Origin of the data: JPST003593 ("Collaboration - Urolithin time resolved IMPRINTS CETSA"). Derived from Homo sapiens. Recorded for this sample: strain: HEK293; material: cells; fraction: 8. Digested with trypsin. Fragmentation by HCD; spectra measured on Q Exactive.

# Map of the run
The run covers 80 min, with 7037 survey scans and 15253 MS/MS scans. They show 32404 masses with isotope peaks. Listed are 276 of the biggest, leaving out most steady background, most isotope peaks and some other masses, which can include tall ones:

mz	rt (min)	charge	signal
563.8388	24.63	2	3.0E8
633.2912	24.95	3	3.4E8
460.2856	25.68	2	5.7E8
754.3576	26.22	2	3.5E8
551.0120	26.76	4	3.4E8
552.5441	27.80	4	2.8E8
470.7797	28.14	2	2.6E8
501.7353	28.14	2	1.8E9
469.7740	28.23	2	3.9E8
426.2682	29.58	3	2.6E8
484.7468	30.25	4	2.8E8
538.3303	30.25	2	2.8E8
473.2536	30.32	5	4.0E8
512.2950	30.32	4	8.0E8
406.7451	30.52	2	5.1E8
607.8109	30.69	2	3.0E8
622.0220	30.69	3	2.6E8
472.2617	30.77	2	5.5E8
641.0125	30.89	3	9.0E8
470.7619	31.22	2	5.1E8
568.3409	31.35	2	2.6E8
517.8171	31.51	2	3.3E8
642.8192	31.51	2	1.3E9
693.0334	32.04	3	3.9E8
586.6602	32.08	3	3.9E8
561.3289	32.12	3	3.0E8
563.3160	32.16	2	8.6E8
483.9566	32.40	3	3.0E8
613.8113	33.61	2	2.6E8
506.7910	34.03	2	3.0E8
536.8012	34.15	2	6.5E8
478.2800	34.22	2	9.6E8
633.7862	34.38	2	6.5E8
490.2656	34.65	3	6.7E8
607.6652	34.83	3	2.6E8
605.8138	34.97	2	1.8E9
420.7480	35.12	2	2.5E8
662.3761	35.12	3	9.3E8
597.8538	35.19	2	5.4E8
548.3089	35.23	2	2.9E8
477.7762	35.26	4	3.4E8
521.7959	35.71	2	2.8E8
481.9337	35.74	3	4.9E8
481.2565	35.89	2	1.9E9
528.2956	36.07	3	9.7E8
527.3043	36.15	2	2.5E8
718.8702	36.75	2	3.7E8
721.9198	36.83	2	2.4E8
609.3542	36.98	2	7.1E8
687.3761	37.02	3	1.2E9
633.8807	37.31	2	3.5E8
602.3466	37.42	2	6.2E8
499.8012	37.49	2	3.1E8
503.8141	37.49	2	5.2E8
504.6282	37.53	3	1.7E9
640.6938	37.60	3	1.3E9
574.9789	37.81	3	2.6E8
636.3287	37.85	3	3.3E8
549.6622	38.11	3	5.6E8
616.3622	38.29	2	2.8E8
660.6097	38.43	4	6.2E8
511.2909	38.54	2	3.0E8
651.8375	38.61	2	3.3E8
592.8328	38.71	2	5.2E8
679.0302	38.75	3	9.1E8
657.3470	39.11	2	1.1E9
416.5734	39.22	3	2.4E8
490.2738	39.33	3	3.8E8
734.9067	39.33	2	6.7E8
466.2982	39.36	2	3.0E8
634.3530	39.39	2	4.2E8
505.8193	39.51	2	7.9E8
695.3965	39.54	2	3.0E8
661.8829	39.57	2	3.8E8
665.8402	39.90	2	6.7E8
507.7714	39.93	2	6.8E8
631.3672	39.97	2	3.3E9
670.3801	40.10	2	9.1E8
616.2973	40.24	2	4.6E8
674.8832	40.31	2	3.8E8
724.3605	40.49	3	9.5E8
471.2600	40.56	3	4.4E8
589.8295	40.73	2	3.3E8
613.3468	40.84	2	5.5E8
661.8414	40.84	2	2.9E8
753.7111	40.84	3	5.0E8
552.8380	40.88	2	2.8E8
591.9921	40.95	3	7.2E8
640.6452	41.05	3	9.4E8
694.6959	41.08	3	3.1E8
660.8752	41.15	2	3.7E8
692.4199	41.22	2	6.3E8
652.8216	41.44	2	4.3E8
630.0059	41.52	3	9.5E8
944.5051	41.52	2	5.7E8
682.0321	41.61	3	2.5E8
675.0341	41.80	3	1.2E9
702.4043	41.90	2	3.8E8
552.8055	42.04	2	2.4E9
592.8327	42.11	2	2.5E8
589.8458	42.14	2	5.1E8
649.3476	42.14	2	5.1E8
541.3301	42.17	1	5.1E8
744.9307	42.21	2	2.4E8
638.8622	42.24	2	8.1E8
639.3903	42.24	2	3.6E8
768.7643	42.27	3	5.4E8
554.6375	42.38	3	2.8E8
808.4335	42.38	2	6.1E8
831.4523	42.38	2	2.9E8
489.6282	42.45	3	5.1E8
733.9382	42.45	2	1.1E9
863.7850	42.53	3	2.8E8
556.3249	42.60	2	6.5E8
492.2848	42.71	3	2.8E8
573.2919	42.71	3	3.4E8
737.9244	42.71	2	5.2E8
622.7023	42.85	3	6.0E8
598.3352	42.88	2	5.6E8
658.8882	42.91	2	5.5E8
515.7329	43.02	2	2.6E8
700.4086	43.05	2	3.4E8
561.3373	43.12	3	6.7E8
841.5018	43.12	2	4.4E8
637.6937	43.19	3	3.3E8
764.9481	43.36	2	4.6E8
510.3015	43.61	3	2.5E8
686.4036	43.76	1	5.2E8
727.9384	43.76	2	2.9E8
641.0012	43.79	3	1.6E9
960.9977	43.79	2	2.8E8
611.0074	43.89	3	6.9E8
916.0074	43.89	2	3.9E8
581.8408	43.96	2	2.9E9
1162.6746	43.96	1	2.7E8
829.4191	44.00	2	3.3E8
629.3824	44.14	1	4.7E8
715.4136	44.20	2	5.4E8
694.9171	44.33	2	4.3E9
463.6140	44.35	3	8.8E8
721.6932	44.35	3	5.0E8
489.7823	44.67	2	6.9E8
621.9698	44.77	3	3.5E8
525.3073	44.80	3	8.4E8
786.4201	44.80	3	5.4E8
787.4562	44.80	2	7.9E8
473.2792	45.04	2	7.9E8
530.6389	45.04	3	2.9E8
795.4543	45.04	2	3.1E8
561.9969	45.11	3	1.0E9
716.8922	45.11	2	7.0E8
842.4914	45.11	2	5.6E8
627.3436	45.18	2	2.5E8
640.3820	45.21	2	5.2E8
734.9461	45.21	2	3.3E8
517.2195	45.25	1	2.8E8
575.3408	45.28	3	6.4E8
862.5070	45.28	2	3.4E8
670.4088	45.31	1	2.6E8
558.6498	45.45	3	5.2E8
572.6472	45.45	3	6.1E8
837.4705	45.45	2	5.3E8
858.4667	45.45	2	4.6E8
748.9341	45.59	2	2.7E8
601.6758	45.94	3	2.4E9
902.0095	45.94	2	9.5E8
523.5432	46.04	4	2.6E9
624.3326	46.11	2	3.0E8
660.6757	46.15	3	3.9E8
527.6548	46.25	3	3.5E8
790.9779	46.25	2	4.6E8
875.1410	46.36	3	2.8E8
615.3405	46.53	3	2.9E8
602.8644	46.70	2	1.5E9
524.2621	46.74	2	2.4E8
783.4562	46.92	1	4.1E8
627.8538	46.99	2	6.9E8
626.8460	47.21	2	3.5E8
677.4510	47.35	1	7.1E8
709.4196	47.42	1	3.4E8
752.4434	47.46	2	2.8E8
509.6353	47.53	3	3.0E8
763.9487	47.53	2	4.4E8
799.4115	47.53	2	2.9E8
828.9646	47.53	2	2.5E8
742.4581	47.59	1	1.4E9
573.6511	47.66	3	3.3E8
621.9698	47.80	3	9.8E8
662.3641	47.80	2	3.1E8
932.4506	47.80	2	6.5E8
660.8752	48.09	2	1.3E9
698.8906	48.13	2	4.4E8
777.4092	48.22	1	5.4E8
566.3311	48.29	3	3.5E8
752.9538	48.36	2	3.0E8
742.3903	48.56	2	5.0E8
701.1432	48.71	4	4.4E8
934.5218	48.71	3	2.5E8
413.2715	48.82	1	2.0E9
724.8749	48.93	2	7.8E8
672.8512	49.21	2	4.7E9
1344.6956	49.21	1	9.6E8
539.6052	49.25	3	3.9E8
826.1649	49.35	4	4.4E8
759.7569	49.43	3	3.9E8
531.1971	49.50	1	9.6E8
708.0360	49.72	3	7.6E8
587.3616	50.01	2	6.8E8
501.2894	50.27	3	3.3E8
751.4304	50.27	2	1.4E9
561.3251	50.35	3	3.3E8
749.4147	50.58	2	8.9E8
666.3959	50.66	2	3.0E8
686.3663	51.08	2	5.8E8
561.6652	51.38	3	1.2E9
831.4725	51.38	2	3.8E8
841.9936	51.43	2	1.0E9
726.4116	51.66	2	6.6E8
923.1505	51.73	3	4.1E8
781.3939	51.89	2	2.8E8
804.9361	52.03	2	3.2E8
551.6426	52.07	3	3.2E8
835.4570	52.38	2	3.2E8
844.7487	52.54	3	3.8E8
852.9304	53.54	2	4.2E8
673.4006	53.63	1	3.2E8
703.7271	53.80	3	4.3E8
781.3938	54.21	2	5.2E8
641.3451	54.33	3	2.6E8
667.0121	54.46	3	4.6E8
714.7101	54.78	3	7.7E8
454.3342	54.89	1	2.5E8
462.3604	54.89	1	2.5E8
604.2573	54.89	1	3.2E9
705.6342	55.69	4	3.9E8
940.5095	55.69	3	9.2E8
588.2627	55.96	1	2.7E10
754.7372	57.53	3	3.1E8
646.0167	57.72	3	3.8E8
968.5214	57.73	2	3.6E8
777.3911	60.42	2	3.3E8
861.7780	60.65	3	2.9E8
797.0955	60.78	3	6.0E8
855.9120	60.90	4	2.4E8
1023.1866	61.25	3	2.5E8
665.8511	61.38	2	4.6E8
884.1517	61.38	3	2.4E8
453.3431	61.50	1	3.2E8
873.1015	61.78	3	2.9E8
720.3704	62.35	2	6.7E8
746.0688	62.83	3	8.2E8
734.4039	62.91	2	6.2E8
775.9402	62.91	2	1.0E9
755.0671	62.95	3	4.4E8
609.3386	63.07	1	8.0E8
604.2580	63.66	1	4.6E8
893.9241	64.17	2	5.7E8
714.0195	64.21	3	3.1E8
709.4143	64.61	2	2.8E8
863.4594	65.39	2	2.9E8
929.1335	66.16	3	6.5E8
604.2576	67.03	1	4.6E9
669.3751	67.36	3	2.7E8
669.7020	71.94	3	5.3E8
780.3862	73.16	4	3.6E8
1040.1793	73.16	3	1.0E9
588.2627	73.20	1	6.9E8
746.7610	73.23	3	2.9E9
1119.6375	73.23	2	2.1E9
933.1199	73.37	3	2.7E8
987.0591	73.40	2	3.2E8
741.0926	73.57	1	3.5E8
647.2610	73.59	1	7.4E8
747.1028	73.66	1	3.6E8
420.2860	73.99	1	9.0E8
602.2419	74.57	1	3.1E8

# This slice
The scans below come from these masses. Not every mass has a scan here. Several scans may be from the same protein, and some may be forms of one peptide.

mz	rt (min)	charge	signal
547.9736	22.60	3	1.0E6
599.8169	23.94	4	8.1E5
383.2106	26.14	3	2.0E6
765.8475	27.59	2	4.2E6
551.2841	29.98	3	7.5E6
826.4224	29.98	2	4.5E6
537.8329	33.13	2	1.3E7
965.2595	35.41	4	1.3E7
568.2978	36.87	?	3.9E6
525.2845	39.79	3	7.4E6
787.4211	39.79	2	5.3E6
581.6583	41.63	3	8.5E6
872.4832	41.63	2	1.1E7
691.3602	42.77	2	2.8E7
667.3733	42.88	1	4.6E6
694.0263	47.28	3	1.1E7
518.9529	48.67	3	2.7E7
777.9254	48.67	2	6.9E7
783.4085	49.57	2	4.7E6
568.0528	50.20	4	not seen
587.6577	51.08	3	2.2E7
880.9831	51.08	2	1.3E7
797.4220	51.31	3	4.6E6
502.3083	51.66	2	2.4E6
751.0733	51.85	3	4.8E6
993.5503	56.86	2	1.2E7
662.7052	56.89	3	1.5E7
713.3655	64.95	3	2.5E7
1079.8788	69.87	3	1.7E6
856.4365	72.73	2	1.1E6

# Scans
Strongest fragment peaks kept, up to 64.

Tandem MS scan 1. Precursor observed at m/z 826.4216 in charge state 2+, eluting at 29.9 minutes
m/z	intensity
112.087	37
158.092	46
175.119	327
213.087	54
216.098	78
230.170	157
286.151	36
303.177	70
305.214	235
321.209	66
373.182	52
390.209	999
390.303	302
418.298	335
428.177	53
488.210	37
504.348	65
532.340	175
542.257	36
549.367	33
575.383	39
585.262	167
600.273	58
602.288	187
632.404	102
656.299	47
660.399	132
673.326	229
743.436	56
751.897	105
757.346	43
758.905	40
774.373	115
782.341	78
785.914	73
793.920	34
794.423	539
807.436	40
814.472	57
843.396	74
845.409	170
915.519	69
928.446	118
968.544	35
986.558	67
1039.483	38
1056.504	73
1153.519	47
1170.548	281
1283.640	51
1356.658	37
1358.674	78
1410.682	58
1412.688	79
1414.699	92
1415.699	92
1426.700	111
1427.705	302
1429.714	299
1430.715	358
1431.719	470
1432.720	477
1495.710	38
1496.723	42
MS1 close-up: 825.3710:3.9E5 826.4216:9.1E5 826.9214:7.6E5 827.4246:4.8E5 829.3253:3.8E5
Putative IDs:
#1 [+304.2071]-INQM[+15.9949]ATAPDSQR (high, 99%)
Protein: Structural maintenance of chromosomes protein 3 (SMC3, Q9UQE7)
Marked peaks:
- immonium R-NH3, 112.09
- y1-NH3, 158.09
- y1, 175.12
- int(PD), 213.09
- int(SQ), 216.10
- y2-NH3, 286.15
- y2, 303.18
- cleaved tag, 305.21
- y3-NH3, 373.18
- y3, 390.21
- a1, 390.30
- b1, 418.30
- int(PDSQ), 428.18
- y4-NH3, 488.21
- a2, 504.35
- b2, 532.34
- y5-NH3, 585.26
- y5, 602.29
- a3, 632.40
- y6-NH3, 656.30
- b3, 660.40
- y6, 673.33
- b4-CH4SO, 743.44
- y7-NH3, 757.35
- y7, 774.37
- parent-CH4SO^2, 794.42
- b4, 807.44
- b5-CH4SO, 814.47
- y8, 845.41
- b6-CH4SO, 915.52
- y9-CH4SO, 928.45
- b7-CH4SO, 986.56
- y10-CH4SO, 1056.50
- y11-CH4SO, 1170.55

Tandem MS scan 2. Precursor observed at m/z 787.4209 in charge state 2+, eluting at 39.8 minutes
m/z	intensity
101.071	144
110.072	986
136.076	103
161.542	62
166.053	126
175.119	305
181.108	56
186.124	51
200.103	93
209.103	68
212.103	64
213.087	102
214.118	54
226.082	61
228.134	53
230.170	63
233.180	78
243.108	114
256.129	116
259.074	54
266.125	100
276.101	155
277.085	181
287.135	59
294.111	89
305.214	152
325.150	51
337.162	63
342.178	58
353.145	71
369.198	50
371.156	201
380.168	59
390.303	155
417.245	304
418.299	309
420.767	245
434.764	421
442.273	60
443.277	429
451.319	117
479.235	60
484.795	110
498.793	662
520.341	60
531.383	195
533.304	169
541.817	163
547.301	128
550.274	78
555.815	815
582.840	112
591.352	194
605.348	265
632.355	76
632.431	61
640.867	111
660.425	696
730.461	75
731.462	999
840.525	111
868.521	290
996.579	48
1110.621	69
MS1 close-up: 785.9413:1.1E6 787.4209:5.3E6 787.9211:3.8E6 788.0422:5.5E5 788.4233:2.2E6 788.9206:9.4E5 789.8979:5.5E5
Putative IDs:
#1 [+304.2071]-ILEAHQNVAQM[+15.9949] (high, 99%)
Protein: Fermitin family homolog 2 (FERMT2, Q96AC1) (or a close relative)
Marked peaks:
- immonium Q, 101.07
- immonium H, 110.07
- y1, 166.05
- int(AH-CO), 181.11
- int(NV-CO), 186.12
- int(AQ), 200.10
- int(AH), 209.10
- int(NV), 214.12
- int(QN), 243.11
- int(HQ), 266.13
- y2-H2O, 276.10
- y2-NH3, 277.09
- y2, 294.11
- cleaved tag, 305.21
- int(AHQ), 337.16
- int(QNV), 342.18
- int(HQN), 380.17
- a1, 390.30
- b1, 418.30
- b5^2, 434.76
- int(HQNV), 479.24
- b6^2, 498.79
- b2, 531.38
- b7-NH3^2, 547.30
- b7^2, 555.82
- b8^2, 605.35
- b9-NH3^2, 632.36
- a3, 632.43
- b9^2, 640.87
- b3, 660.43
- b4, 731.46
- a5, 840.53
- b5, 868.52
- b6, 996.58
- b7, 1110.62

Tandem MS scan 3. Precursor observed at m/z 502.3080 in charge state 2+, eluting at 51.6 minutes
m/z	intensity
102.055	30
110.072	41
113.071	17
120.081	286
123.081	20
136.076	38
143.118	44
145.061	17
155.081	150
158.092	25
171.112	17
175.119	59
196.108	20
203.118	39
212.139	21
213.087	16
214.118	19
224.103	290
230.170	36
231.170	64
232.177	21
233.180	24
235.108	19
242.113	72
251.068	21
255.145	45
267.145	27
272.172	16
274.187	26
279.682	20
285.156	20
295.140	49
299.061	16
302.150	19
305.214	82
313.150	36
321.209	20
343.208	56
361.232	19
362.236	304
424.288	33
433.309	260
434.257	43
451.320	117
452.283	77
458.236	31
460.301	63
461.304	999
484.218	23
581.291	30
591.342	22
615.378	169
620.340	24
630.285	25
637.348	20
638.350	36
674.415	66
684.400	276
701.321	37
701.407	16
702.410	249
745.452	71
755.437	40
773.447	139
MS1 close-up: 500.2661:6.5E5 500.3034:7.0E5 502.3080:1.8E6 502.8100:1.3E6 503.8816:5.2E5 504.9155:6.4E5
Putative IDs:
#1 [+304.2071]-GVPGSAVL (fairly high, 95%)
Protein: Peptidyl-prolyl cis-trans isomerase FKBP10 (FKBP10, Q96AY3)
Marked peaks:
- int(AV-CO), 143.12
- int(GS), 145.06
- int(PG), 155.08
- int(AV), 171.11
- int(PGS-H2O), 224.10
- y2, 231.17
- int(PGS), 242.11
- cleaved tag, 305.21
- int(PGSA), 313.15
- b1, 362.24
- a2, 433.31
- b2, 461.30
- b4, 615.38
- a5, 674.42
- b5-H2O, 684.40
- b5, 702.41
- a6, 745.45
- b6-H2O, 755.44
- b6, 773.45

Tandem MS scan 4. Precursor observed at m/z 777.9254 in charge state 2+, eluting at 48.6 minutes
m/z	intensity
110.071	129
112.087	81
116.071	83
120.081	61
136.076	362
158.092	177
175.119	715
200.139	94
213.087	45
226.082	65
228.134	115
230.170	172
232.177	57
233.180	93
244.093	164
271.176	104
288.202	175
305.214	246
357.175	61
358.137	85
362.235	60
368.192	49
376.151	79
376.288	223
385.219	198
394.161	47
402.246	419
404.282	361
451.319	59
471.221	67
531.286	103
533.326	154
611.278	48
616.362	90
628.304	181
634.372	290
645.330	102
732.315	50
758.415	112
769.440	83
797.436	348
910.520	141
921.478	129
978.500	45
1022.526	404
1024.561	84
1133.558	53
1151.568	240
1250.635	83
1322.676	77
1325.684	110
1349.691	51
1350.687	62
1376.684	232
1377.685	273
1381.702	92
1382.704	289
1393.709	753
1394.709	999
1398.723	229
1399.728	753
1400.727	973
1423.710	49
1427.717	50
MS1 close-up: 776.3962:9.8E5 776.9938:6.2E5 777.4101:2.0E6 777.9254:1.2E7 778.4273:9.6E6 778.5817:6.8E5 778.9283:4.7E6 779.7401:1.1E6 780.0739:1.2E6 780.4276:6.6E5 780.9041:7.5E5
Putative IDs:
#1 [+304.2071]-VETYLNENLR (high, 99%)
Protein: Structural maintenance of chromosomes protein 3 (SMC3, Q9UQE7)
Marked peaks:
- immonium R-NH3, 112.09
- immonium Y, 136.08
- y1-NH3, 158.09
- y1, 175.12
- int(LN-CO), 200.14
- int(NE-H2O), 226.08
- int(LN), 228.13
- int(NE), 244.09
- y2-NH3, 271.18
- y2, 288.20
- cleaved tag, 305.21
- int(LNE), 357.18
- int(NEN), 358.14
- int(ETY-H2O), 376.15
- a1, 376.29
- y3-NH3, 385.22
- int(ETY), 394.16
- y3, 402.25
- b1, 404.28
- int(LNEN), 471.22
- y4, 531.29
- b2, 533.33
- b3-H2O, 616.36
- y5-NH3, 628.30
- b3, 634.37
- y5, 645.33
- y6, 758.42
- a4, 769.44
- b4, 797.44
- b5, 910.52
- y7, 921.48
- y8, 1022.53
- b6, 1024.56
- y9-H2O, 1133.56
- y9, 1151.57

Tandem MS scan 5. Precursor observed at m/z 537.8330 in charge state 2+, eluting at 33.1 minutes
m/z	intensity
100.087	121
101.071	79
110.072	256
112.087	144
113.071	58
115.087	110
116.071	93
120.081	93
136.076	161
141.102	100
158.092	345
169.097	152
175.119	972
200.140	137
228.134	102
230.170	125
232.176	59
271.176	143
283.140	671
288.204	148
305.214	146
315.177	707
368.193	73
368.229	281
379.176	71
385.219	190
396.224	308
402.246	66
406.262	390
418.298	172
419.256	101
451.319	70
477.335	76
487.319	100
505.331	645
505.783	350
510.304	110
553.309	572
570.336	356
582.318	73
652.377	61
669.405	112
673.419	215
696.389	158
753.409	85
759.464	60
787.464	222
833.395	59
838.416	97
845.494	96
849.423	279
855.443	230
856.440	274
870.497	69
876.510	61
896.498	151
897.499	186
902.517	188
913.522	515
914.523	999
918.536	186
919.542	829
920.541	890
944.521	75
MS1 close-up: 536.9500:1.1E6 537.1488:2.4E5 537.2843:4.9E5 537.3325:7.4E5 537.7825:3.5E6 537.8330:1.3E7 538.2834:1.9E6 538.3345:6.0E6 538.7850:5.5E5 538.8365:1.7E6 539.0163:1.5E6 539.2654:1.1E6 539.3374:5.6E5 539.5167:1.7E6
Putative IDs:
#1 [+304.2071]-TVPANIR (high, 98%)
Protein: Glycine dehydrogenase (decarboxylating), mitochondrial (GLDC, P23378)
Marked peaks:
- immonium R-NH3, 112.09
- y1-NH3, 158.09
- y1, 175.12
- y2-NH3, 271.18
- int(PAN), 283.14
- y2, 288.20
- cleaved tag, 305.21
- y3-NH3, 385.22
- int(PANI), 396.22
- y3, 402.25
- b1, 406.26
- a2, 477.34
- b2-H2O, 487.32
- b2, 505.33
- y5-NH3, 553.31
- y5, 570.34
- y6-NH3, 652.38
- y6, 669.41
- b4, 673.42
- a5, 759.46
- b5, 787.46

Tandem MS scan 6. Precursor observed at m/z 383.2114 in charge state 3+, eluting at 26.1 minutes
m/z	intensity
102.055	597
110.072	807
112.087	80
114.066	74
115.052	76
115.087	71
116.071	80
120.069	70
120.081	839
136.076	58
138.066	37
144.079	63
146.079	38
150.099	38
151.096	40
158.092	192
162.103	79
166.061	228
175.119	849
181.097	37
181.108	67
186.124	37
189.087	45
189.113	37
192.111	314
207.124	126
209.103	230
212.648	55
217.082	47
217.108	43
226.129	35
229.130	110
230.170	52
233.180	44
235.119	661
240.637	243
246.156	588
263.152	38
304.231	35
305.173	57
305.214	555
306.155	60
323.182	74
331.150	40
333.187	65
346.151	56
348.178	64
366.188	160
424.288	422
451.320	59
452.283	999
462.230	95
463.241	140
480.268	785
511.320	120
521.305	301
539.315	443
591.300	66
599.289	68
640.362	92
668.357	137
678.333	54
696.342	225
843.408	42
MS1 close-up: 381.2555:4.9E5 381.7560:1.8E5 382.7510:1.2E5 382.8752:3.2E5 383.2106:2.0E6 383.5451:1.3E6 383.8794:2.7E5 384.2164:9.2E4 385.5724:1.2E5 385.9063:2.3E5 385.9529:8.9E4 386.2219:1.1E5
Putative IDs:
#1 [+304.2071]-FSEPHAR (high, 99%)
Protein: cAMP-dependent protein kinase catalytic subunit alpha (PRKACA, P17612) (or a close relative)
Marked peaks:
- immonium E, 102.06
- immonium H, 110.07
- immonium R-NH3, 112.09
- immonium F, 120.08
- y1-NH3, 158.09
- y1, 175.12
- int(HA-CO), 181.11
- int(SE-CO), 189.09
- y3^2, 192.11
- int(PH-CO), 207.12
- int(HA), 209.10
- int(SE), 217.08
- y2-NH3, 229.13
- int(PH), 235.12
- y4^2, 240.64
- y2, 246.16
- cleaved tag, 305.21
- int(PHA), 306.16
- y3-NH3, 366.19
- a1, 424.29
- b1, 452.28
- y4-NH3, 463.24
- y4, 480.27
- a2, 511.32
- b2-H2O, 521.31
- b2, 539.32
- y5-H2O, 591.30
- a3, 640.36
- b3, 668.36
- y6-H2O, 678.33
- y6, 696.34

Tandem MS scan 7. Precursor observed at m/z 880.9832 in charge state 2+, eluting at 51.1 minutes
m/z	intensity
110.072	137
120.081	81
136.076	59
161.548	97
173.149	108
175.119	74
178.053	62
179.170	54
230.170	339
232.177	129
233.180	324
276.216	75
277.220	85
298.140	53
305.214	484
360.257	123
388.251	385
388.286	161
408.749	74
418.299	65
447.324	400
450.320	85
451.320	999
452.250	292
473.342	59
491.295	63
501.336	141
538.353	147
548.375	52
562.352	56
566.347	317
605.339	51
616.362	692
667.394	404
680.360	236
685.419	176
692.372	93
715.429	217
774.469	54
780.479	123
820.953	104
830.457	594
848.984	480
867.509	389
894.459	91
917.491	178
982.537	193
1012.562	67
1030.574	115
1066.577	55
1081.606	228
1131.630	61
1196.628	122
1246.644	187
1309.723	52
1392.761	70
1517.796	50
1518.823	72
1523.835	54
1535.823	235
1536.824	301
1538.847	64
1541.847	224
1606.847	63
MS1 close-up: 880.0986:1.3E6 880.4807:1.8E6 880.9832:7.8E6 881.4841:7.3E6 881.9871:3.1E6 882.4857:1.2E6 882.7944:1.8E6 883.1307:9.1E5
Putative IDs:
#1 [+304.2071]-M[+15.9949]IDVDSLTDK[+304.2071] (high, 99%)
Protein: Xaa-Pro aminopeptidase 1 (XPNPEP1, Q9NQW7)
Marked peaks:
- cleaved tag, 305.21
- y1, 451.32
- b1, 452.25
- b2-CH4SO, 501.34
- y2, 566.35
- b3-CH4SO, 616.36
- y3, 667.39
- b3, 680.36
- b4-CH4SO, 715.43
- y4, 780.48
- b5-CH4SO, 830.46
- parent-CH4SO^2, 848.98
- y5, 867.51
- b5, 894.46
- b6-CH4SO, 917.49
- y6, 982.54
- b7-CH4SO, 1030.57
- y7, 1081.61
- y8, 1196.63
- b9-CH4SO, 1246.64
- y9, 1309.72

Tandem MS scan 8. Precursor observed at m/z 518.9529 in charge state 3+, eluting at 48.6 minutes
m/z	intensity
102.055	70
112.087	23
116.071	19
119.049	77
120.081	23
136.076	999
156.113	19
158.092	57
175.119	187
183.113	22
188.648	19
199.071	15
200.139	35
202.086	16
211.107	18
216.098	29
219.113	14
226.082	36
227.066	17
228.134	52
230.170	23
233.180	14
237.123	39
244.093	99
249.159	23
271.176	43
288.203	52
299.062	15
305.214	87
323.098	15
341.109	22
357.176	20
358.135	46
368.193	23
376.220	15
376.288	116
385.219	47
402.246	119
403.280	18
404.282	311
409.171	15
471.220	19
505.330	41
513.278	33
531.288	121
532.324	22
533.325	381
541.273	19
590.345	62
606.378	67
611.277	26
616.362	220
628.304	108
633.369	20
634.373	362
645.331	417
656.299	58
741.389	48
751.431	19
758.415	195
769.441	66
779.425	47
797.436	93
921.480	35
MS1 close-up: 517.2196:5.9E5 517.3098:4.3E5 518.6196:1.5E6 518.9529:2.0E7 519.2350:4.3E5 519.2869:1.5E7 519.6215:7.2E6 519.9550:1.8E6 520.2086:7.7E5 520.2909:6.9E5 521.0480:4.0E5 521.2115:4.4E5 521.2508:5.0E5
Same neutral mass as scan 4, in a different charge state and at about the same time. The peaks in common include scan 4's b4, y1, y2, y3, y4, y5, y6 and y7.
Putative IDs:
#1 [+304.2071]-VETYLNENLR (high, 99%)
Protein: Structural maintenance of chromosomes protein 3 (SMC3, Q9UQE7)
Marked peaks:
- immonium E, 102.06
- immonium R-NH3, 112.09
- immonium Y, 136.08
- y1-NH3, 158.09
- y1, 175.12
- int(LN-CO), 200.14
- int(NE-CO), 216.10
- int(NE-H2O), 226.08
- int(LN), 228.13
- int(NE), 244.09
- y2-NH3, 271.18
- y2, 288.20
- cleaved tag, 305.21
- int(LNE), 357.18
- int(NEN), 358.14
- a1, 376.29
- y3-NH3, 385.22
- y3, 402.25
- b1, 404.28
- int(LNEN), 471.22
- a2, 505.33
- parent-NH3^3, 513.28
- y4, 531.29
- b2, 533.33
- a3, 606.38
- b3-H2O, 616.36
- y5-NH3, 628.30
- b3, 634.37
- y5, 645.33
- y6-NH3, 741.39
- y6, 758.42
- a4, 769.44
- b4-H2O, 779.43
- b4, 797.44
- y7, 921.48

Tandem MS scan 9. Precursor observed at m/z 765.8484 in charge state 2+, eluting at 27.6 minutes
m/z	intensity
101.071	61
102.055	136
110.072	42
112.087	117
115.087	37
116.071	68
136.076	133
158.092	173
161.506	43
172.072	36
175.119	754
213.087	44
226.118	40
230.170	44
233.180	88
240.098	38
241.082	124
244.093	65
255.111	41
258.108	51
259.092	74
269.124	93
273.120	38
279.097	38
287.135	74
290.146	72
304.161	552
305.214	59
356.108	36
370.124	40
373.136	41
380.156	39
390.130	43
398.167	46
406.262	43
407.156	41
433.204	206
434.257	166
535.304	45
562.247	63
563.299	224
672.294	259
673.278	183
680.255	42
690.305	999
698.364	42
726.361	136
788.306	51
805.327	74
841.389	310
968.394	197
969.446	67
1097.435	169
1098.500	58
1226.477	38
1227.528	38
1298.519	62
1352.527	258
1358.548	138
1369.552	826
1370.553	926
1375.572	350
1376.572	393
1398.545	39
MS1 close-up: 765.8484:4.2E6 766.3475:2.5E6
Putative IDs:
#1 [+304.2071]-EEYDQEEER (high, 99%)
Protein: Cilia- and flagella-associated protein 36 (CFAP36, Q96G28)
Marked peaks:
- immonium Q, 101.07
- immonium E, 102.06
- immonium R-NH3, 112.09
- immonium Y, 136.08
- y1-NH3, 158.09
- y1, 175.12
- int(QE-H2O), 240.10
- int(EE-H2O), 241.08
- int(DQ), 244.09
- int(QE), 258.11
- int(EE), 259.09
- int(YD), 279.10
- y2-NH3, 287.14
- y2, 304.16
- cleaved tag, 305.21
- int(DQE), 373.14
- a1, 406.26
- int(YDQ), 407.16
- y3, 433.20
- b1, 434.26
- a2, 535.30
- y4, 562.25
- b2, 563.30
- y5-H2O, 672.29
- y5-NH3, 673.28
- y5, 690.31
- a3, 698.36
- b3, 726.36
- y6-NH3, 788.31
- y6, 805.33
- b4, 841.39
- y7, 968.39
- b5, 969.45
- y8, 1097.44
- b6, 1098.50
- b7, 1227.53

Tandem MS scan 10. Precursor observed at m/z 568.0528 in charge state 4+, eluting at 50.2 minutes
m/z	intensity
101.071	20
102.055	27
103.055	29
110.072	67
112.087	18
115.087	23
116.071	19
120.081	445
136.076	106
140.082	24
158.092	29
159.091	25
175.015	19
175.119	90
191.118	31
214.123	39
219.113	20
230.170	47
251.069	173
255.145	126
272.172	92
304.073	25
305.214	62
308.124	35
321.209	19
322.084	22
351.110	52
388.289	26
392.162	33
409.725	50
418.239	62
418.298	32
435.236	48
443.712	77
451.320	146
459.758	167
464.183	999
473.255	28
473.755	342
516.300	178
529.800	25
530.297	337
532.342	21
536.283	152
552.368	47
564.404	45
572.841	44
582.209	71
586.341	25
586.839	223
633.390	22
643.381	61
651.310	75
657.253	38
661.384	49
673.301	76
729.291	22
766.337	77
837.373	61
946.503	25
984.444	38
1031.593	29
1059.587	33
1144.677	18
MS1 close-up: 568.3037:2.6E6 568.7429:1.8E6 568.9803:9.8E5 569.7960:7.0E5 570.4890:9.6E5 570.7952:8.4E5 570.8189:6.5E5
Putative IDs:
#1 [+304.2071]-RNENQLIIFADDTYPR (high, 99%)
Protein: Splicing factor 3B subunit 3 (SF3B3, Q15393)
Marked peaks:
- immonium Q, 101.07
- immonium E, 102.06
- immonium R-NH3, 112.09
- immonium F, 120.08
- immonium Y, 136.08
- y1-NH3, 158.09
- y1, 175.12
- int(FA-CO), 191.12
- int(FA), 219.11
- y2-NH3, 255.15
- y2, 272.17
- cleaved tag, 305.21
- b4^2, 409.73
- y3, 435.24
- b5^2, 473.76
- b6^2, 530.30
- y4, 536.28
- b7^2, 586.84
- b8^2, 643.38
- y5, 651.31
- y6, 766.34
- y7, 837.37
- b5, 946.50
- y8, 984.44
- a6, 1031.59
- b6, 1059.59

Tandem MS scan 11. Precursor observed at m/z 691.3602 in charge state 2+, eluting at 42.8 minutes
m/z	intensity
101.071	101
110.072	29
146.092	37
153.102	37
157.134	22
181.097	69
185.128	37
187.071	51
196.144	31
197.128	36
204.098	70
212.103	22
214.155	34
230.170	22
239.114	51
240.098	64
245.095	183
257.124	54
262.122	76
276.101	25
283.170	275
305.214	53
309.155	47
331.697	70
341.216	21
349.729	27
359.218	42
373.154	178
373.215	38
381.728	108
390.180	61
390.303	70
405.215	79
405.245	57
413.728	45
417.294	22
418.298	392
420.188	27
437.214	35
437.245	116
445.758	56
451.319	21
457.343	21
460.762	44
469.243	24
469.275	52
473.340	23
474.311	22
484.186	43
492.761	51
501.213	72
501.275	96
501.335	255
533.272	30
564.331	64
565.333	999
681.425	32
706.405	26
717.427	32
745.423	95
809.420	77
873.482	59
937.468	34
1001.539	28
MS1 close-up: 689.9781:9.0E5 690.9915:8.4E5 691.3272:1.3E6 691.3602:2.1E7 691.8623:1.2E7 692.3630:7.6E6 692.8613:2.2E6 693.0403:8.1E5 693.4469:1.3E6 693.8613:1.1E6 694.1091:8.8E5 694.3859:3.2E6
Putative IDs:
#1 [+304.2071]-LM[+15.9949]PM[+15.9949]QQIAN (high, 99%)
Protein: Succinyl-CoA:3-ketoacid coenzyme A transferase 1, mitochondrial (OXCT1, P55809)
Marked peaks:
- immonium Q, 101.07
- y2-NH3, 187.07
- y2, 204.10
- cleaved tag, 305.21
- int(PM[+15.9949]Q), 373.15
- a1, 390.30
- b1, 418.30
- int(PM[+15.9949]QQ), 501.21
- b2-CH4SO, 501.34
- b2, 565.33
- b4-CH4SO, 745.42
- b4, 809.42
- b5-CH4SO, 873.48
- b6-CH4SO, 1001.54

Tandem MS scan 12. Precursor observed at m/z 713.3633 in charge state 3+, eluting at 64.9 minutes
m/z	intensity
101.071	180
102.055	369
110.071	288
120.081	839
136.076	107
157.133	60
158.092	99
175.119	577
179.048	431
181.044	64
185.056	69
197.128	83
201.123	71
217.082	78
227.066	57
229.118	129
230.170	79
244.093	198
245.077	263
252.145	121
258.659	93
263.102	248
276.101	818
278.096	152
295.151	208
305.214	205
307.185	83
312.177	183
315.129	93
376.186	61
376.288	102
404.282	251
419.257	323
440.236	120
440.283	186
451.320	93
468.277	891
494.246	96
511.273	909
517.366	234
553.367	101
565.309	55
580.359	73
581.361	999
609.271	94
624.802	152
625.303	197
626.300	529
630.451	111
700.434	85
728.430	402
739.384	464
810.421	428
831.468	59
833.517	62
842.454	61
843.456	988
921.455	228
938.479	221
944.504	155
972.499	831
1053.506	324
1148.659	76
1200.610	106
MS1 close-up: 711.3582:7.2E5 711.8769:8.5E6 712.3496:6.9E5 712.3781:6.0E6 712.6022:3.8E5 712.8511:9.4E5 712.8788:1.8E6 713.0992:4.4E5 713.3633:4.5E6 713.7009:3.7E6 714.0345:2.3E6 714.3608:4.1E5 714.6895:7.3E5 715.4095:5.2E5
Putative IDs:
#1 [+304.2071]-YLFDEIDQALDAQHR (high, 99%)
Protein: Structural maintenance of chromosomes protein 3 (SMC3, Q9UQE7)
Marked peaks:
- immonium Q, 101.07
- immonium E, 102.06
- immonium H, 110.07
- immonium F, 120.08
- immonium Y, 136.08
- y1-NH3, 158.09
- y1, 175.12
- int(ID-CO), 201.12
- int(DE-CO), 217.08
- int(DE-H2O), 227.07
- int(ID), 229.12
- int(DQ), 244.09
- int(DE), 245.08
- int(FD), 263.10
- y2-NH3, 295.15
- cleaved tag, 305.21
- y2, 312.18
- int(DQA), 315.13
- int(LFD), 376.19
- y3, 440.24
- a1, 440.28
- b1, 468.28
- y4-NH3, 494.25
- y4, 511.27
- a2, 553.37
- b2, 581.36
- y5-NH3, 609.27
- y5, 626.30
- a3, 700.43
- b3, 728.43
- y6, 739.38
- y7, 810.42
- b4, 843.46
- y8-NH3, 921.46
- y8, 938.48
- a5, 944.50
- b5, 972.50
- y9, 1053.51
- b7, 1200.61

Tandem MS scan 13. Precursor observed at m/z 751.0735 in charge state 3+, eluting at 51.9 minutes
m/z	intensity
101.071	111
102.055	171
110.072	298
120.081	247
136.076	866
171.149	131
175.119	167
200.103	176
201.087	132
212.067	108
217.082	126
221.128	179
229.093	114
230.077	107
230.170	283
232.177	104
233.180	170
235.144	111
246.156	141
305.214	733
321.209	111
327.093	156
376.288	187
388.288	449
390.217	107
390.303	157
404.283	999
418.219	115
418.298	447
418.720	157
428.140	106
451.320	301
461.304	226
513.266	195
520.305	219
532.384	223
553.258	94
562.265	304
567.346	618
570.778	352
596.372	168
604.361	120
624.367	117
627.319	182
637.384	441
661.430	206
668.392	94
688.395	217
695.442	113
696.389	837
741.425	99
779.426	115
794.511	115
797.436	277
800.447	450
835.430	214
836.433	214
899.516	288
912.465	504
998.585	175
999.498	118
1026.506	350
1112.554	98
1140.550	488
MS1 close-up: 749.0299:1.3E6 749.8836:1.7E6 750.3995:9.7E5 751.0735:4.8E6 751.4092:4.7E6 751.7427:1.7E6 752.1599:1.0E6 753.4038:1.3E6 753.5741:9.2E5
Putative IDs:
#1 [+304.2071]-VYETDNNIVVYK[+304.2071]GE (high, 99%)
Protein: 6-pyruvoyl tetrahydrobiopterin synthase (PTS, Q03393)
Marked peaks:
- immonium E, 102.06
- immonium Y, 136.08
- int(TD), 217.08
- int(NN), 229.09
- int(DN), 230.08
- cleaved tag, 305.21
- a1, 376.29
- b1, 404.28
- b2, 567.35
- int(YK[+304.2071]), 596.37
- y3, 637.38
- a3, 668.39
- int(VYK[+304.2071]), 695.44
- b3, 696.39
- b4-H2O, 779.43
- int(VVYK[+304.2071]), 794.51
- b4, 797.44
- y4, 800.45
- y5, 899.52
- b5, 912.47
- y6, 998.59
- b6, 1026.51
- a7, 1112.55
- b7, 1140.55

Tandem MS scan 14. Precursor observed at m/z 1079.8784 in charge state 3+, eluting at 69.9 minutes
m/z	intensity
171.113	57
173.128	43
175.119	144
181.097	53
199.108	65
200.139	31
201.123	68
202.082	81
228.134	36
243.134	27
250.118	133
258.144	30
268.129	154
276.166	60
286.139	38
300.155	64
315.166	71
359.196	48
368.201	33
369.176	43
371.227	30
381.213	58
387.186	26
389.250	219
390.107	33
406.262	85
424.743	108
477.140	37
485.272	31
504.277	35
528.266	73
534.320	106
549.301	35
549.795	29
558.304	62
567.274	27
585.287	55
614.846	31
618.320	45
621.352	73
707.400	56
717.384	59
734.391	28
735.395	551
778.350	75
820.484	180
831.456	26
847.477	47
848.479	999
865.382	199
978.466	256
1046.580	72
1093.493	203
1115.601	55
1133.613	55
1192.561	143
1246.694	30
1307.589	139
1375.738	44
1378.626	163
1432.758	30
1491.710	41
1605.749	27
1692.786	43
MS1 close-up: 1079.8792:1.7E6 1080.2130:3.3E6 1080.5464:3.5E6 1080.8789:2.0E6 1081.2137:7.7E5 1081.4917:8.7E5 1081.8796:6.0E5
Putative IDs:
#1 [+304.2071]-TQSNLPTSLEGLSNLADVDLSC[+57.0215]NDLTR (high, 99%)
Protein: Protein flightless-1 homolog (FLII, Q13045)
Marked peaks:
- int(GL), 171.11
- int(SL-CO), 173.13
- y1, 175.12
- int(PT-H2O), 181.10
- int(PT), 199.11
- int(NL-CO), 200.14
- int(SL), 201.12
- int(SN), 202.08
- int(NL), 228.13
- int(LE), 243.13
- int(GLS), 258.14
- int(PTS-H2O), 268.13
- y2, 276.17
- int(PTS), 286.14
- int(LEG), 300.16
- int(SNL), 315.17
- int(SLEG), 387.19
- y3, 389.25
- int(C[+57.0215]ND), 390.11
- b1, 406.26
- int(SC[+57.0215]ND), 477.14
- y4, 504.28
- int(PTSLE), 528.27
- b2, 534.32
- int(PTSLEG), 585.29
- y5, 618.32
- b3, 621.35
- a4, 707.40
- b4-H2O, 717.38
- b4, 735.40
- y6, 778.35
- a5, 820.48
- b5-NH3, 831.46
- b5, 848.48
- y7, 865.38
- y8, 978.47
- b7, 1046.58
- y9, 1093.49
- b8-H2O, 1115.60
- b8, 1133.61
- y10, 1192.56
- b9, 1246.69
- y11, 1307.59
- b10, 1375.74
- y12, 1378.63
- b11, 1432.76
- y13, 1491.71
- y14, 1605.75
- y15, 1692.79

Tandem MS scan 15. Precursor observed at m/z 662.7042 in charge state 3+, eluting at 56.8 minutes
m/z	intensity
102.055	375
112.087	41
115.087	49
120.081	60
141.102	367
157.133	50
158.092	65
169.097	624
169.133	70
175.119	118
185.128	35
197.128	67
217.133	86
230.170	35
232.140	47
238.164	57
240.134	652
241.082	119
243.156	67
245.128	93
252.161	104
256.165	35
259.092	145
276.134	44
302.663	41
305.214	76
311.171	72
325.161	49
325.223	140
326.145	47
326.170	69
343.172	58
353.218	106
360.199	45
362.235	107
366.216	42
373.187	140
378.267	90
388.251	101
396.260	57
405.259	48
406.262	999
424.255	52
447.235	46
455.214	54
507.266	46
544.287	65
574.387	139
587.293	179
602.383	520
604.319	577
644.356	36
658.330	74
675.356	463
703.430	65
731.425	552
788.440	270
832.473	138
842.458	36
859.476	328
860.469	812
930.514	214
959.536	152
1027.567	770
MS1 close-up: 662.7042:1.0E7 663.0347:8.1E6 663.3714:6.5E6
Putative IDs:
#1 [+304.2071]-TPVEEVPAAIAPFQGR (high, 99%)
Protein: Splicing factor 3B subunit 3 (SF3B3, Q15393)
Marked peaks:
- immonium E, 102.06
- immonium R-NH3, 112.09
- immonium F, 120.08
- int(PA-CO), 141.10
- int(AI-CO), 157.13
- y1-NH3, 158.09
- int(PA), 169.10
- int(PV-CO), 169.13
- y1, 175.12
- int(AI), 185.13
- int(PV), 197.13
- int(PF-CO), 217.13
- y2, 232.14
- int(PAA), 240.13
- int(EE-H2O), 241.08
- int(PF), 245.13
- int(AAI), 256.17
- int(EE), 259.09
- int(FQ), 276.13
- y5^2, 302.66
- cleaved tag, 305.21
- int(PVE), 326.17
- y3-NH3, 343.17
- int(PAAI), 353.22
- y3, 360.20
- int(PFQ), 373.19
- a1, 378.27
- b1, 406.26
- int(PAAIA), 424.26
- int(PVEE), 455.21
- y4, 507.27
- a3, 574.39
- y5-NH3, 587.29
- b3, 602.38
- y5, 604.32
- y6-NH3, 658.33
- y6, 675.36
- a4, 703.43
- b4, 731.43
- y7, 788.44
- a5, 832.47
- b5-H2O, 842.46
- y8, 859.48
- b5, 860.47
- y9, 930.51
- b6, 959.54
- y10, 1027.57

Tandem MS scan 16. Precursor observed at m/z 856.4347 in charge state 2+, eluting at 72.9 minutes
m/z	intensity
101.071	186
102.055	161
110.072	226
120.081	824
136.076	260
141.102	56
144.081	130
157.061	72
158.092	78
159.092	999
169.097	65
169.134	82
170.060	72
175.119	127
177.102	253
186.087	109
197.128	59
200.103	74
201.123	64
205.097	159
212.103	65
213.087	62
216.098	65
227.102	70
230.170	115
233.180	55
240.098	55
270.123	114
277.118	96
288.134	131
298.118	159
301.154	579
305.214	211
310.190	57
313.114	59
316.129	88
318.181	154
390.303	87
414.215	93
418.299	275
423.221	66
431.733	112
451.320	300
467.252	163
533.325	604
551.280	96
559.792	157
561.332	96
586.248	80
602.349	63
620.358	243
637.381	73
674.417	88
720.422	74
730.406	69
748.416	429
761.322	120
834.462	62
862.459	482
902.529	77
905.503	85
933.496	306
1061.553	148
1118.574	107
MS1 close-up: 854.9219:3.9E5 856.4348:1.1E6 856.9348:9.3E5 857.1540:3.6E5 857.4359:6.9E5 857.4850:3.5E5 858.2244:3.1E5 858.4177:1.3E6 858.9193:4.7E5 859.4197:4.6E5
Putative IDs:
#1 [+304.2071]-LDSQNAQGFEWL (high, 99%)
Protein: Twinfilin-2 (TWF2, Q6IBS0)
Marked peaks:
- immonium Q, 101.07
- immonium E, 102.06
- immonium F, 120.08
- int(NA-CO), 158.09
- immonium W, 159.09
- int(GF-CO), 177.10
- int(NA), 186.09
- int(AQ), 200.10
- int(GF), 205.10
- int(SQ), 216.10
- int(FE), 277.12
- int(EW-CO), 288.13
- int(EW-H2O), 298.12
- cleaved tag, 305.21
- int(EW), 316.13
- y2, 318.18
- a1, 390.30
- b1, 418.30
- b2, 533.33
- b3-H2O, 602.35
- b3, 620.36
- a4, 720.42
- b4-H2O, 730.41
- b4, 748.42
- a5, 834.46
- b5, 862.46
- a6, 905.50
- b6, 933.50
- b7, 1061.55
- b8, 1118.57

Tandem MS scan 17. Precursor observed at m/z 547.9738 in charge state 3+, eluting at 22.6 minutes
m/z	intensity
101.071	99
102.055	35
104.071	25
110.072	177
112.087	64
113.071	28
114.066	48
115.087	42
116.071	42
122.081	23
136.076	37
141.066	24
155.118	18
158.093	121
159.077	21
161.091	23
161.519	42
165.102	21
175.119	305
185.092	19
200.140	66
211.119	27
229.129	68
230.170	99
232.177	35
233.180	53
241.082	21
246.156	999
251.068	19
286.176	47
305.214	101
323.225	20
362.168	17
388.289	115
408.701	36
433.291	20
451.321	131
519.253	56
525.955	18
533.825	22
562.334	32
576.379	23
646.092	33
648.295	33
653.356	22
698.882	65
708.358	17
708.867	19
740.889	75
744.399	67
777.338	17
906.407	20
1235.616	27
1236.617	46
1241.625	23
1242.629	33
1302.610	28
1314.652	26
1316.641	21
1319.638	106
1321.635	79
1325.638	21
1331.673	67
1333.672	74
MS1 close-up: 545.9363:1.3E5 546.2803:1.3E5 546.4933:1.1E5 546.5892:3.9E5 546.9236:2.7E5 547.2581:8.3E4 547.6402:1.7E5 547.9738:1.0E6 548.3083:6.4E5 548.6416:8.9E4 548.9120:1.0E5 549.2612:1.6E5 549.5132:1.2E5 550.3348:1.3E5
Putative IDs:
#1 [+304.2071]-K[+304.2071]QEESADAR (high, 99%)
Protein: Protein flightless-1 homolog (FLII, Q13045)
Marked peaks:
- immonium Q, 101.07
- immonium E, 102.06
- immonium R-NH3, 112.09
- int(SA-H2O), 141.07
- y1-NH3, 158.09
- int(SA), 159.08
- y1, 175.12
- y2-NH3, 229.13
- y2, 246.16
- cleaved tag, 305.21
- b2^2, 433.29
- y5, 519.25
- b4^2, 562.33
- y6, 648.30
- b7^2, 698.88
- y7, 777.34

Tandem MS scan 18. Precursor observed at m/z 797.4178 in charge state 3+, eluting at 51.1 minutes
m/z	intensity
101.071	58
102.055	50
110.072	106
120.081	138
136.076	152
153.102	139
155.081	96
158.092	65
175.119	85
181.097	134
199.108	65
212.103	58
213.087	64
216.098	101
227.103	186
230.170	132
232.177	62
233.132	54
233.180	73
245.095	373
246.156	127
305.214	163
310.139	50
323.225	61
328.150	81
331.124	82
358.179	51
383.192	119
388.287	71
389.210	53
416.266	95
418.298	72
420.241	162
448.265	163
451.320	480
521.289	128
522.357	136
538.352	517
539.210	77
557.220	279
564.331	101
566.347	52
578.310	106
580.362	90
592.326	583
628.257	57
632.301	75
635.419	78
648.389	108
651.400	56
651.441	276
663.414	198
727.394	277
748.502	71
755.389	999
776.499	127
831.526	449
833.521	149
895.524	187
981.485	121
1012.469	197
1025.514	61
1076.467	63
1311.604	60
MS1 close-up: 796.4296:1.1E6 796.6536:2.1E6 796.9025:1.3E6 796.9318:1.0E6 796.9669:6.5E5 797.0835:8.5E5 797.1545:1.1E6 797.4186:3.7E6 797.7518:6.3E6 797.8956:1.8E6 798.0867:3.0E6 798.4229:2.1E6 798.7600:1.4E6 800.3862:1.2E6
Putative IDs:
#1 [+304.2071]-DTAYPETNDAIPM[+15.9949]ISK[+304.2071] (high, 99%)
Protein: Structural maintenance of chromosomes protein 3 (SMC3, Q9UQE7)
Marked peaks:
- immonium E, 102.06
- immonium Y, 136.08
- int(PE-CO), 199.11
- int(TN), 216.10
- int(PE), 227.10
- int(PM[+15.9949]), 245.10
- cleaved tag, 305.21
- int(PET-H2O), 310.14
- int(PET), 328.15
- int(TND), 331.12
- int(IPM[+15.9949]), 358.18
- y5-CH4SO^2, 416.27
- b1, 420.24
- y5^2, 448.27
- y1, 451.32
- b2, 521.29
- y2, 538.35
- int(PETND), 557.22
- a3, 564.33
- b3, 592.33
- int(PETNDA), 628.26
- y3, 651.44
- a4, 727.39
- b4, 755.39
- y5-CH4SO, 831.53
- y5, 895.52
- b6, 981.49
- b9, 1311.60

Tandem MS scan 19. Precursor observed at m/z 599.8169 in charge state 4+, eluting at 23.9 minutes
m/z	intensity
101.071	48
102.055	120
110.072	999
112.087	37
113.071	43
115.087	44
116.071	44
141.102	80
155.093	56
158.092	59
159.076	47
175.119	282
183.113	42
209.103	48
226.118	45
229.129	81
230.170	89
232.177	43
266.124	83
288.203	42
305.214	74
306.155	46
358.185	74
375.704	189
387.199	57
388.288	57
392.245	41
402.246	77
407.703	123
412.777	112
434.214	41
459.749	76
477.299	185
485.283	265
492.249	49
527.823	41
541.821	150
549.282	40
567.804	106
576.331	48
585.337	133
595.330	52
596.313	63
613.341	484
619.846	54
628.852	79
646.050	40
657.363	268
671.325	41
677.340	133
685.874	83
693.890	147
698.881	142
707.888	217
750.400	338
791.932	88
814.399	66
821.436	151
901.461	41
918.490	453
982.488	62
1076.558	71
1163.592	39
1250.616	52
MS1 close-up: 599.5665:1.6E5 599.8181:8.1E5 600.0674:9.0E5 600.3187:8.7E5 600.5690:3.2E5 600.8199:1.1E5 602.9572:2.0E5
Putative IDs:
#1 [+304.2071]-SK[+304.2071]EESSGTPAHQM[+15.9949]NLR (high, 99%)
Protein: Fermitin family homolog 2 (FERMT2, Q96AC1)
Marked peaks:
- immonium Q, 101.07
- immonium E, 102.06
- immonium H, 110.07
- immonium R-NH3, 112.09
- y1-NH3, 158.09
- int(GT), 159.08
- y1, 175.12
- int(AH), 209.10
- int(HQ), 266.12
- y2, 288.20
- cleaved tag, 305.21
- int(PAH), 306.16
- y6-CH4SO^2, 375.70
- b1, 392.25
- y3, 402.25
- y6^2, 407.70
- b2^2, 412.78
- int(PAHQ), 434.21
- b3^2, 477.30
- y4-CH4SO, 485.28
- b4^2, 541.82
- y4, 549.28
- b5-H2O^2, 576.33
- b5^2, 585.34
- y5-CH4SO, 613.34
- b6-H2O^2, 619.85
- b6^2, 628.85
- b7^2, 657.36
- y5, 677.34
- b8-H2O^2, 698.88
- b8^2, 707.89
- y6-CH4SO, 750.40
- b10^2, 791.93
- y6, 814.40
- y7-CH4SO, 821.44
- y8-CH4SO, 918.49
- y8, 982.49
- y10-CH4SO, 1076.56
- y11-CH4SO, 1163.59
- y12-CH4SO, 1250.62

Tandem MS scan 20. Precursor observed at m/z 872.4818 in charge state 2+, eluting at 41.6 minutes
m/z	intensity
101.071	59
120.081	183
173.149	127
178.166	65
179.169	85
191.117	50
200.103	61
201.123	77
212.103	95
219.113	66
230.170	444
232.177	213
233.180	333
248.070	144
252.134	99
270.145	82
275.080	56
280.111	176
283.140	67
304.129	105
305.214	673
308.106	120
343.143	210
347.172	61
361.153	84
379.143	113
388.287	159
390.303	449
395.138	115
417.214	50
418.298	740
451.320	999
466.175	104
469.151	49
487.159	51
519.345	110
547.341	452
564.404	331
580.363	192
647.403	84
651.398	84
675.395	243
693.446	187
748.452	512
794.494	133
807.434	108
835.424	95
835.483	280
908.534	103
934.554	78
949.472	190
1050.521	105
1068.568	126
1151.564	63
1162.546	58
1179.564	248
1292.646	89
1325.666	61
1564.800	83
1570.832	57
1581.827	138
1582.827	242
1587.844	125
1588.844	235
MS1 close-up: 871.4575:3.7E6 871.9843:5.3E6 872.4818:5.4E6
Putative IDs:
#1 [+304.2071]-LEQC[+57.0215]NTELK[+304.2071] selected as M+1 (high, 99%)
Protein: Structural maintenance of chromosomes protein 3 (SMC3, Q9UQE7)
Marked peaks:
- immonium Q, 101.07
- int(C[+57.0215]N), 275.08
- cleaved tag, 305.21
- a1, 390.30
- b1, 418.30
- y1, 451.32
- a2, 519.35
- b2, 547.34
- y2, 564.40
- a3, 647.40
- b3, 675.40
- y3, 693.45
- y4, 794.49
- a4, 807.43
- b4, 835.42
- y5, 908.53
- b5, 949.47
- b6, 1050.52
- y6, 1068.57
- a7, 1151.56
- b7-NH3, 1162.55
- b7, 1179.56
- b8, 1292.65
- y8, 1325.67

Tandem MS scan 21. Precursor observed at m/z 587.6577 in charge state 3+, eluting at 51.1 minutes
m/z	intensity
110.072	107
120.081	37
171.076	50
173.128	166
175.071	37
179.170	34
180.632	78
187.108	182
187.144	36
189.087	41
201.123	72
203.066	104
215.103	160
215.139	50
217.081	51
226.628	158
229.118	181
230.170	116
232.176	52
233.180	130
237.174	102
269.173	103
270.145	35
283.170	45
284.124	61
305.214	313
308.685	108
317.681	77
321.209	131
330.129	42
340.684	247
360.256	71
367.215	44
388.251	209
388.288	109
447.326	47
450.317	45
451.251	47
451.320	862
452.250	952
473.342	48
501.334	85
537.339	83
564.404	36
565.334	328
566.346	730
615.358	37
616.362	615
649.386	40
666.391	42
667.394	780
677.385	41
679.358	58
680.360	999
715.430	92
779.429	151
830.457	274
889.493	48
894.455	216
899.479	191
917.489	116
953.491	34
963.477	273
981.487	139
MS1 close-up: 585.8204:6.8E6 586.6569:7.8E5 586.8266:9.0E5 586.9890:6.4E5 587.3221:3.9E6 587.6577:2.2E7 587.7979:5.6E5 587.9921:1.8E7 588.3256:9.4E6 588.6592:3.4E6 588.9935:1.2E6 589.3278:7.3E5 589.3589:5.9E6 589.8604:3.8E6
Same neutral mass as scan 7, at another charge and at about the same time. Shared peaks include scan 7's b1, b3, b5, y1, y2 and y3.
Putative IDs:
#1 [+304.2071]-M[+15.9949]IDVDSLTDK[+304.2071] (high, 99%)
Protein: Xaa-Pro aminopeptidase 1 (XPNPEP1, Q9NQW7)
Marked peaks:
- int(SL-CO), 173.13
- int(DS-CO), 175.07
- int(DV-CO), 187.11
- int(LT-CO), 187.14
- int(TD-CO), 189.09
- int(SL), 201.12
- int(DS), 203.07
- int(DV), 215.10
- int(LT), 215.14
- int(TD), 217.08
- int(ID), 229.12
- cleaved tag, 305.21
- int(DVD), 330.13
- y1, 451.32
- b1, 452.25
- b2-CH4SO, 501.33
- a2, 537.34
- b2, 565.33
- y2, 566.35
- b3-CH4SO, 616.36
- y3-H2O, 649.39
- y3, 667.39
- b3, 680.36
- b4-CH4SO, 715.43
- b4, 779.43
- b5-CH4SO, 830.46
- b5, 894.46
- b6-CH4SO, 917.49
- a6, 953.49
- b6-H2O, 963.48
- b6, 981.49

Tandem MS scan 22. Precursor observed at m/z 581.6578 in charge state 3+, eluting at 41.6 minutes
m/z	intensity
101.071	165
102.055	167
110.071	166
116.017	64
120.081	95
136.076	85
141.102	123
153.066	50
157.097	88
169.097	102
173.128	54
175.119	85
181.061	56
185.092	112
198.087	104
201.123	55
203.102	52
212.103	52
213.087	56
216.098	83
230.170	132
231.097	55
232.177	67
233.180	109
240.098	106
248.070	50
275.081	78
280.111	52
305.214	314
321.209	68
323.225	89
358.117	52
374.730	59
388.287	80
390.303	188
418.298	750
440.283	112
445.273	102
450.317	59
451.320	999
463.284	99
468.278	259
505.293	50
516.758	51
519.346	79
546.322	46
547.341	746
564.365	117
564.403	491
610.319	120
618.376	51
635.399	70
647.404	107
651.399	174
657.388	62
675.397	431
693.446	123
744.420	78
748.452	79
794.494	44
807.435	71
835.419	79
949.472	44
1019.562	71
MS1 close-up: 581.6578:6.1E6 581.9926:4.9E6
Putative IDs:
#1 [+304.2071]-LEQC[+57.0215]NTELK[+304.2071] (high, 99%)
Protein: Structural maintenance of chromosomes protein 3 (SMC3, Q9UQE7)
Marked peaks:
- immonium Q, 101.07
- immonium E, 102.06
- int(NT-H2O), 198.09
- int(TE-CO), 203.10
- int(TE-H2O), 213.09
- int(NT), 216.10
- int(TE), 231.10
- int(C[+57.0215]N), 275.08
- cleaved tag, 305.21
- a1, 390.30
- b1, 418.30
- y1, 451.32
- a2, 519.35
- b2, 547.34
- y2, 564.40
- a3, 647.40
- b3-H2O, 657.39
- b3, 675.40
- y3, 693.45
- y4, 794.49
- b5, 949.47

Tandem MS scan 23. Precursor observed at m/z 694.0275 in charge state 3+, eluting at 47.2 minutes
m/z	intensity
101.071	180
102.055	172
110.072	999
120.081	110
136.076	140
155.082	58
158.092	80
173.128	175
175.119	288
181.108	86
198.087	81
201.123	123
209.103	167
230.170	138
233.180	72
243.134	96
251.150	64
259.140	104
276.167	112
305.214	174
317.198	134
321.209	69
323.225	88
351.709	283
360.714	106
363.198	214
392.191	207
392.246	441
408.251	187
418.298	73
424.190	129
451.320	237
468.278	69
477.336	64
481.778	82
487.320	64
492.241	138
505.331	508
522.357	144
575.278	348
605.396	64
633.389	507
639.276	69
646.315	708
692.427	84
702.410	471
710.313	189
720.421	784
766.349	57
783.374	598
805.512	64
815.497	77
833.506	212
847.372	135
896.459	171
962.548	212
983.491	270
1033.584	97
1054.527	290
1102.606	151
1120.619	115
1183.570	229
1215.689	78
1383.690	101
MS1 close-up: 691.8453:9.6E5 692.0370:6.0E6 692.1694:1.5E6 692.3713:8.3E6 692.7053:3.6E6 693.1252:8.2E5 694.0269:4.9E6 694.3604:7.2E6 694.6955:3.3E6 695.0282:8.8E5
Putative IDs:
#1 [+304.2071]-SLQSLEASLHAM[+15.9949]ESTR (high, 99%)
Protein: Structural maintenance of chromosomes protein 3 (SMC3, Q9UQE7)
Marked peaks:
- immonium Q, 101.07
- immonium E, 102.06
- immonium H, 110.07
- y1-NH3, 158.09
- int(SL-CO), 173.13
- y1, 175.12
- int(HA-CO), 181.11
- int(SL), 201.12
- int(HA), 209.10
- int(LE), 243.13
- int(LH), 251.15
- y2-NH3, 259.14
- y2, 276.17
- cleaved tag, 305.21
- y3, 363.20
- y7-CH4SO^2, 392.19
- b1, 392.25
- y7^2, 424.19
- a2, 477.34
- b2-H2O, 487.32
- y4, 492.24
- b2, 505.33
- y5-CH4SO, 575.28
- a3, 605.40
- b3, 633.39
- y5, 639.28
- y6-CH4SO, 646.32
- a4, 692.43
- b4-H2O, 702.41
- y6, 710.31
- b4, 720.42
- y7-CH4SO, 783.37
- a5, 805.51
- b5-H2O, 815.50
- b5, 833.51
- y7, 847.37
- y8-CH4SO, 896.46
- b6, 962.55
- y9-CH4SO, 983.49
- b7, 1033.58
- y10-CH4SO, 1054.53
- b8-H2O, 1102.61
- b8, 1120.62
- y11-CH4SO, 1183.57
- b9-H2O, 1215.69
- y13-CH4SO, 1383.69

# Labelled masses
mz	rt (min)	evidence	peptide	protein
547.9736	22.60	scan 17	[+304.2071]-K[+304.2071]QEESADAR	FLII
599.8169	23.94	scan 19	[+304.2071]-SK[+304.2071]EESSGTPAHQM[+15.9949]NLR	FERMT2
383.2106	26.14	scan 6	[+304.2071]-FSEPHAR	PRKACA (or a close relative)
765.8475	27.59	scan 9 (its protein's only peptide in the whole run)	[+304.2071]-EEYDQEEER	CFAP36 (rests on one peptide)
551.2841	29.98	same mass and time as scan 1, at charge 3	[+304.2071]-INQM[+15.9949]ATAPDSQR	SMC3
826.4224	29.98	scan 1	[+304.2071]-INQM[+15.9949]ATAPDSQR	SMC3
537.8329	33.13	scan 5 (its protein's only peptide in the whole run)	[+304.2071]-TVPANIR	GLDC (rests on one peptide)
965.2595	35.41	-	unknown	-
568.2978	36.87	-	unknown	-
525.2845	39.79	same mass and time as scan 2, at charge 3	[+304.2071]-ILEAHQNVAQM[+15.9949]	FERMT2 (or a close relative)
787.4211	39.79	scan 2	[+304.2071]-ILEAHQNVAQM[+15.9949]	FERMT2 (or a close relative)
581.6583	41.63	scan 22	[+304.2071]-LEQC[+57.0215]NTELK[+304.2071]	SMC3
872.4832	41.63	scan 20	[+304.2071]-LEQC[+57.0215]NTELK[+304.2071] selected as M+1	SMC3
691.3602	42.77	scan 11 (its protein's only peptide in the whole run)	[+304.2071]-LM[+15.9949]PM[+15.9949]QQIAN	OXCT1 (rests on one peptide)
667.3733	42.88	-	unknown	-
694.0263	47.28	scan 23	[+304.2071]-SLQSLEASLHAM[+15.9949]ESTR	SMC3
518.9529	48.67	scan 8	[+304.2071]-VETYLNENLR	SMC3
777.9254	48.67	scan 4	[+304.2071]-VETYLNENLR	SMC3
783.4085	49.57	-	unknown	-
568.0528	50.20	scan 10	[+304.2071]-RNENQLIIFADDTYPR	SF3B3
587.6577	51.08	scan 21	[+304.2071]-M[+15.9949]IDVDSLTDK[+304.2071]	XPNPEP1
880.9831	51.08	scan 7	[+304.2071]-M[+15.9949]IDVDSLTDK[+304.2071]	XPNPEP1
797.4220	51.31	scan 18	[+304.2071]-DTAYPETNDAIPM[+15.9949]ISK[+304.2071]	SMC3
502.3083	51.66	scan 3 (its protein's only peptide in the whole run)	[+304.2071]-GVPGSAVL	FKBP10 (rests on one peptide)
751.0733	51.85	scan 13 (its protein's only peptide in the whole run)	[+304.2071]-VYETDNNIVVYK[+304.2071]GE	PTS (rests on one peptide)
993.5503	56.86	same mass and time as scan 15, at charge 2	[+304.2071]-TPVEEVPAAIAPFQGR	SF3B3
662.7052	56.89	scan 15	[+304.2071]-TPVEEVPAAIAPFQGR	SF3B3
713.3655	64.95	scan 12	[+304.2071]-YLFDEIDQALDAQHR	SMC3
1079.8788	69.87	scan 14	[+304.2071]-TQSNLPTSLEGLSNLADVDLSC[+57.0215]NDLTR	FLII
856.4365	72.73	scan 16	[+304.2071]-LDSQNAQGFEWL	TWF2

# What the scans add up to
- Scans 1, 4, 8, 12, 18, 20, 22 and 23: 6 peptides of Structural maintenance of chromosomes protein 3 (SMC3, Q9UQE7). These scans cover residues 144-155, 597-612, 759-774, 828-837, 969-977 and 1140-1154 of its 1217 residues.
- Scans 2 and 19: 2 peptides of Fermitin family homolog 2 (FERMT2, Q96AC1). These scans cover residues 409-424 and 539-549 of its 680 residues. 1 of the peptides could also come from a close relative.
- Scans 10 and 15: 2 peptides of Splicing factor 3B subunit 3 (SF3B3, Q15393). These scans cover residues 943-958 and 1016-1031 of its 1217 residues.
- Scans 14 and 17: 2 peptides of Protein flightless-1 homolog (FLII, Q13045). These scans cover residues 211-237 and 459-467 of its 1269 residues.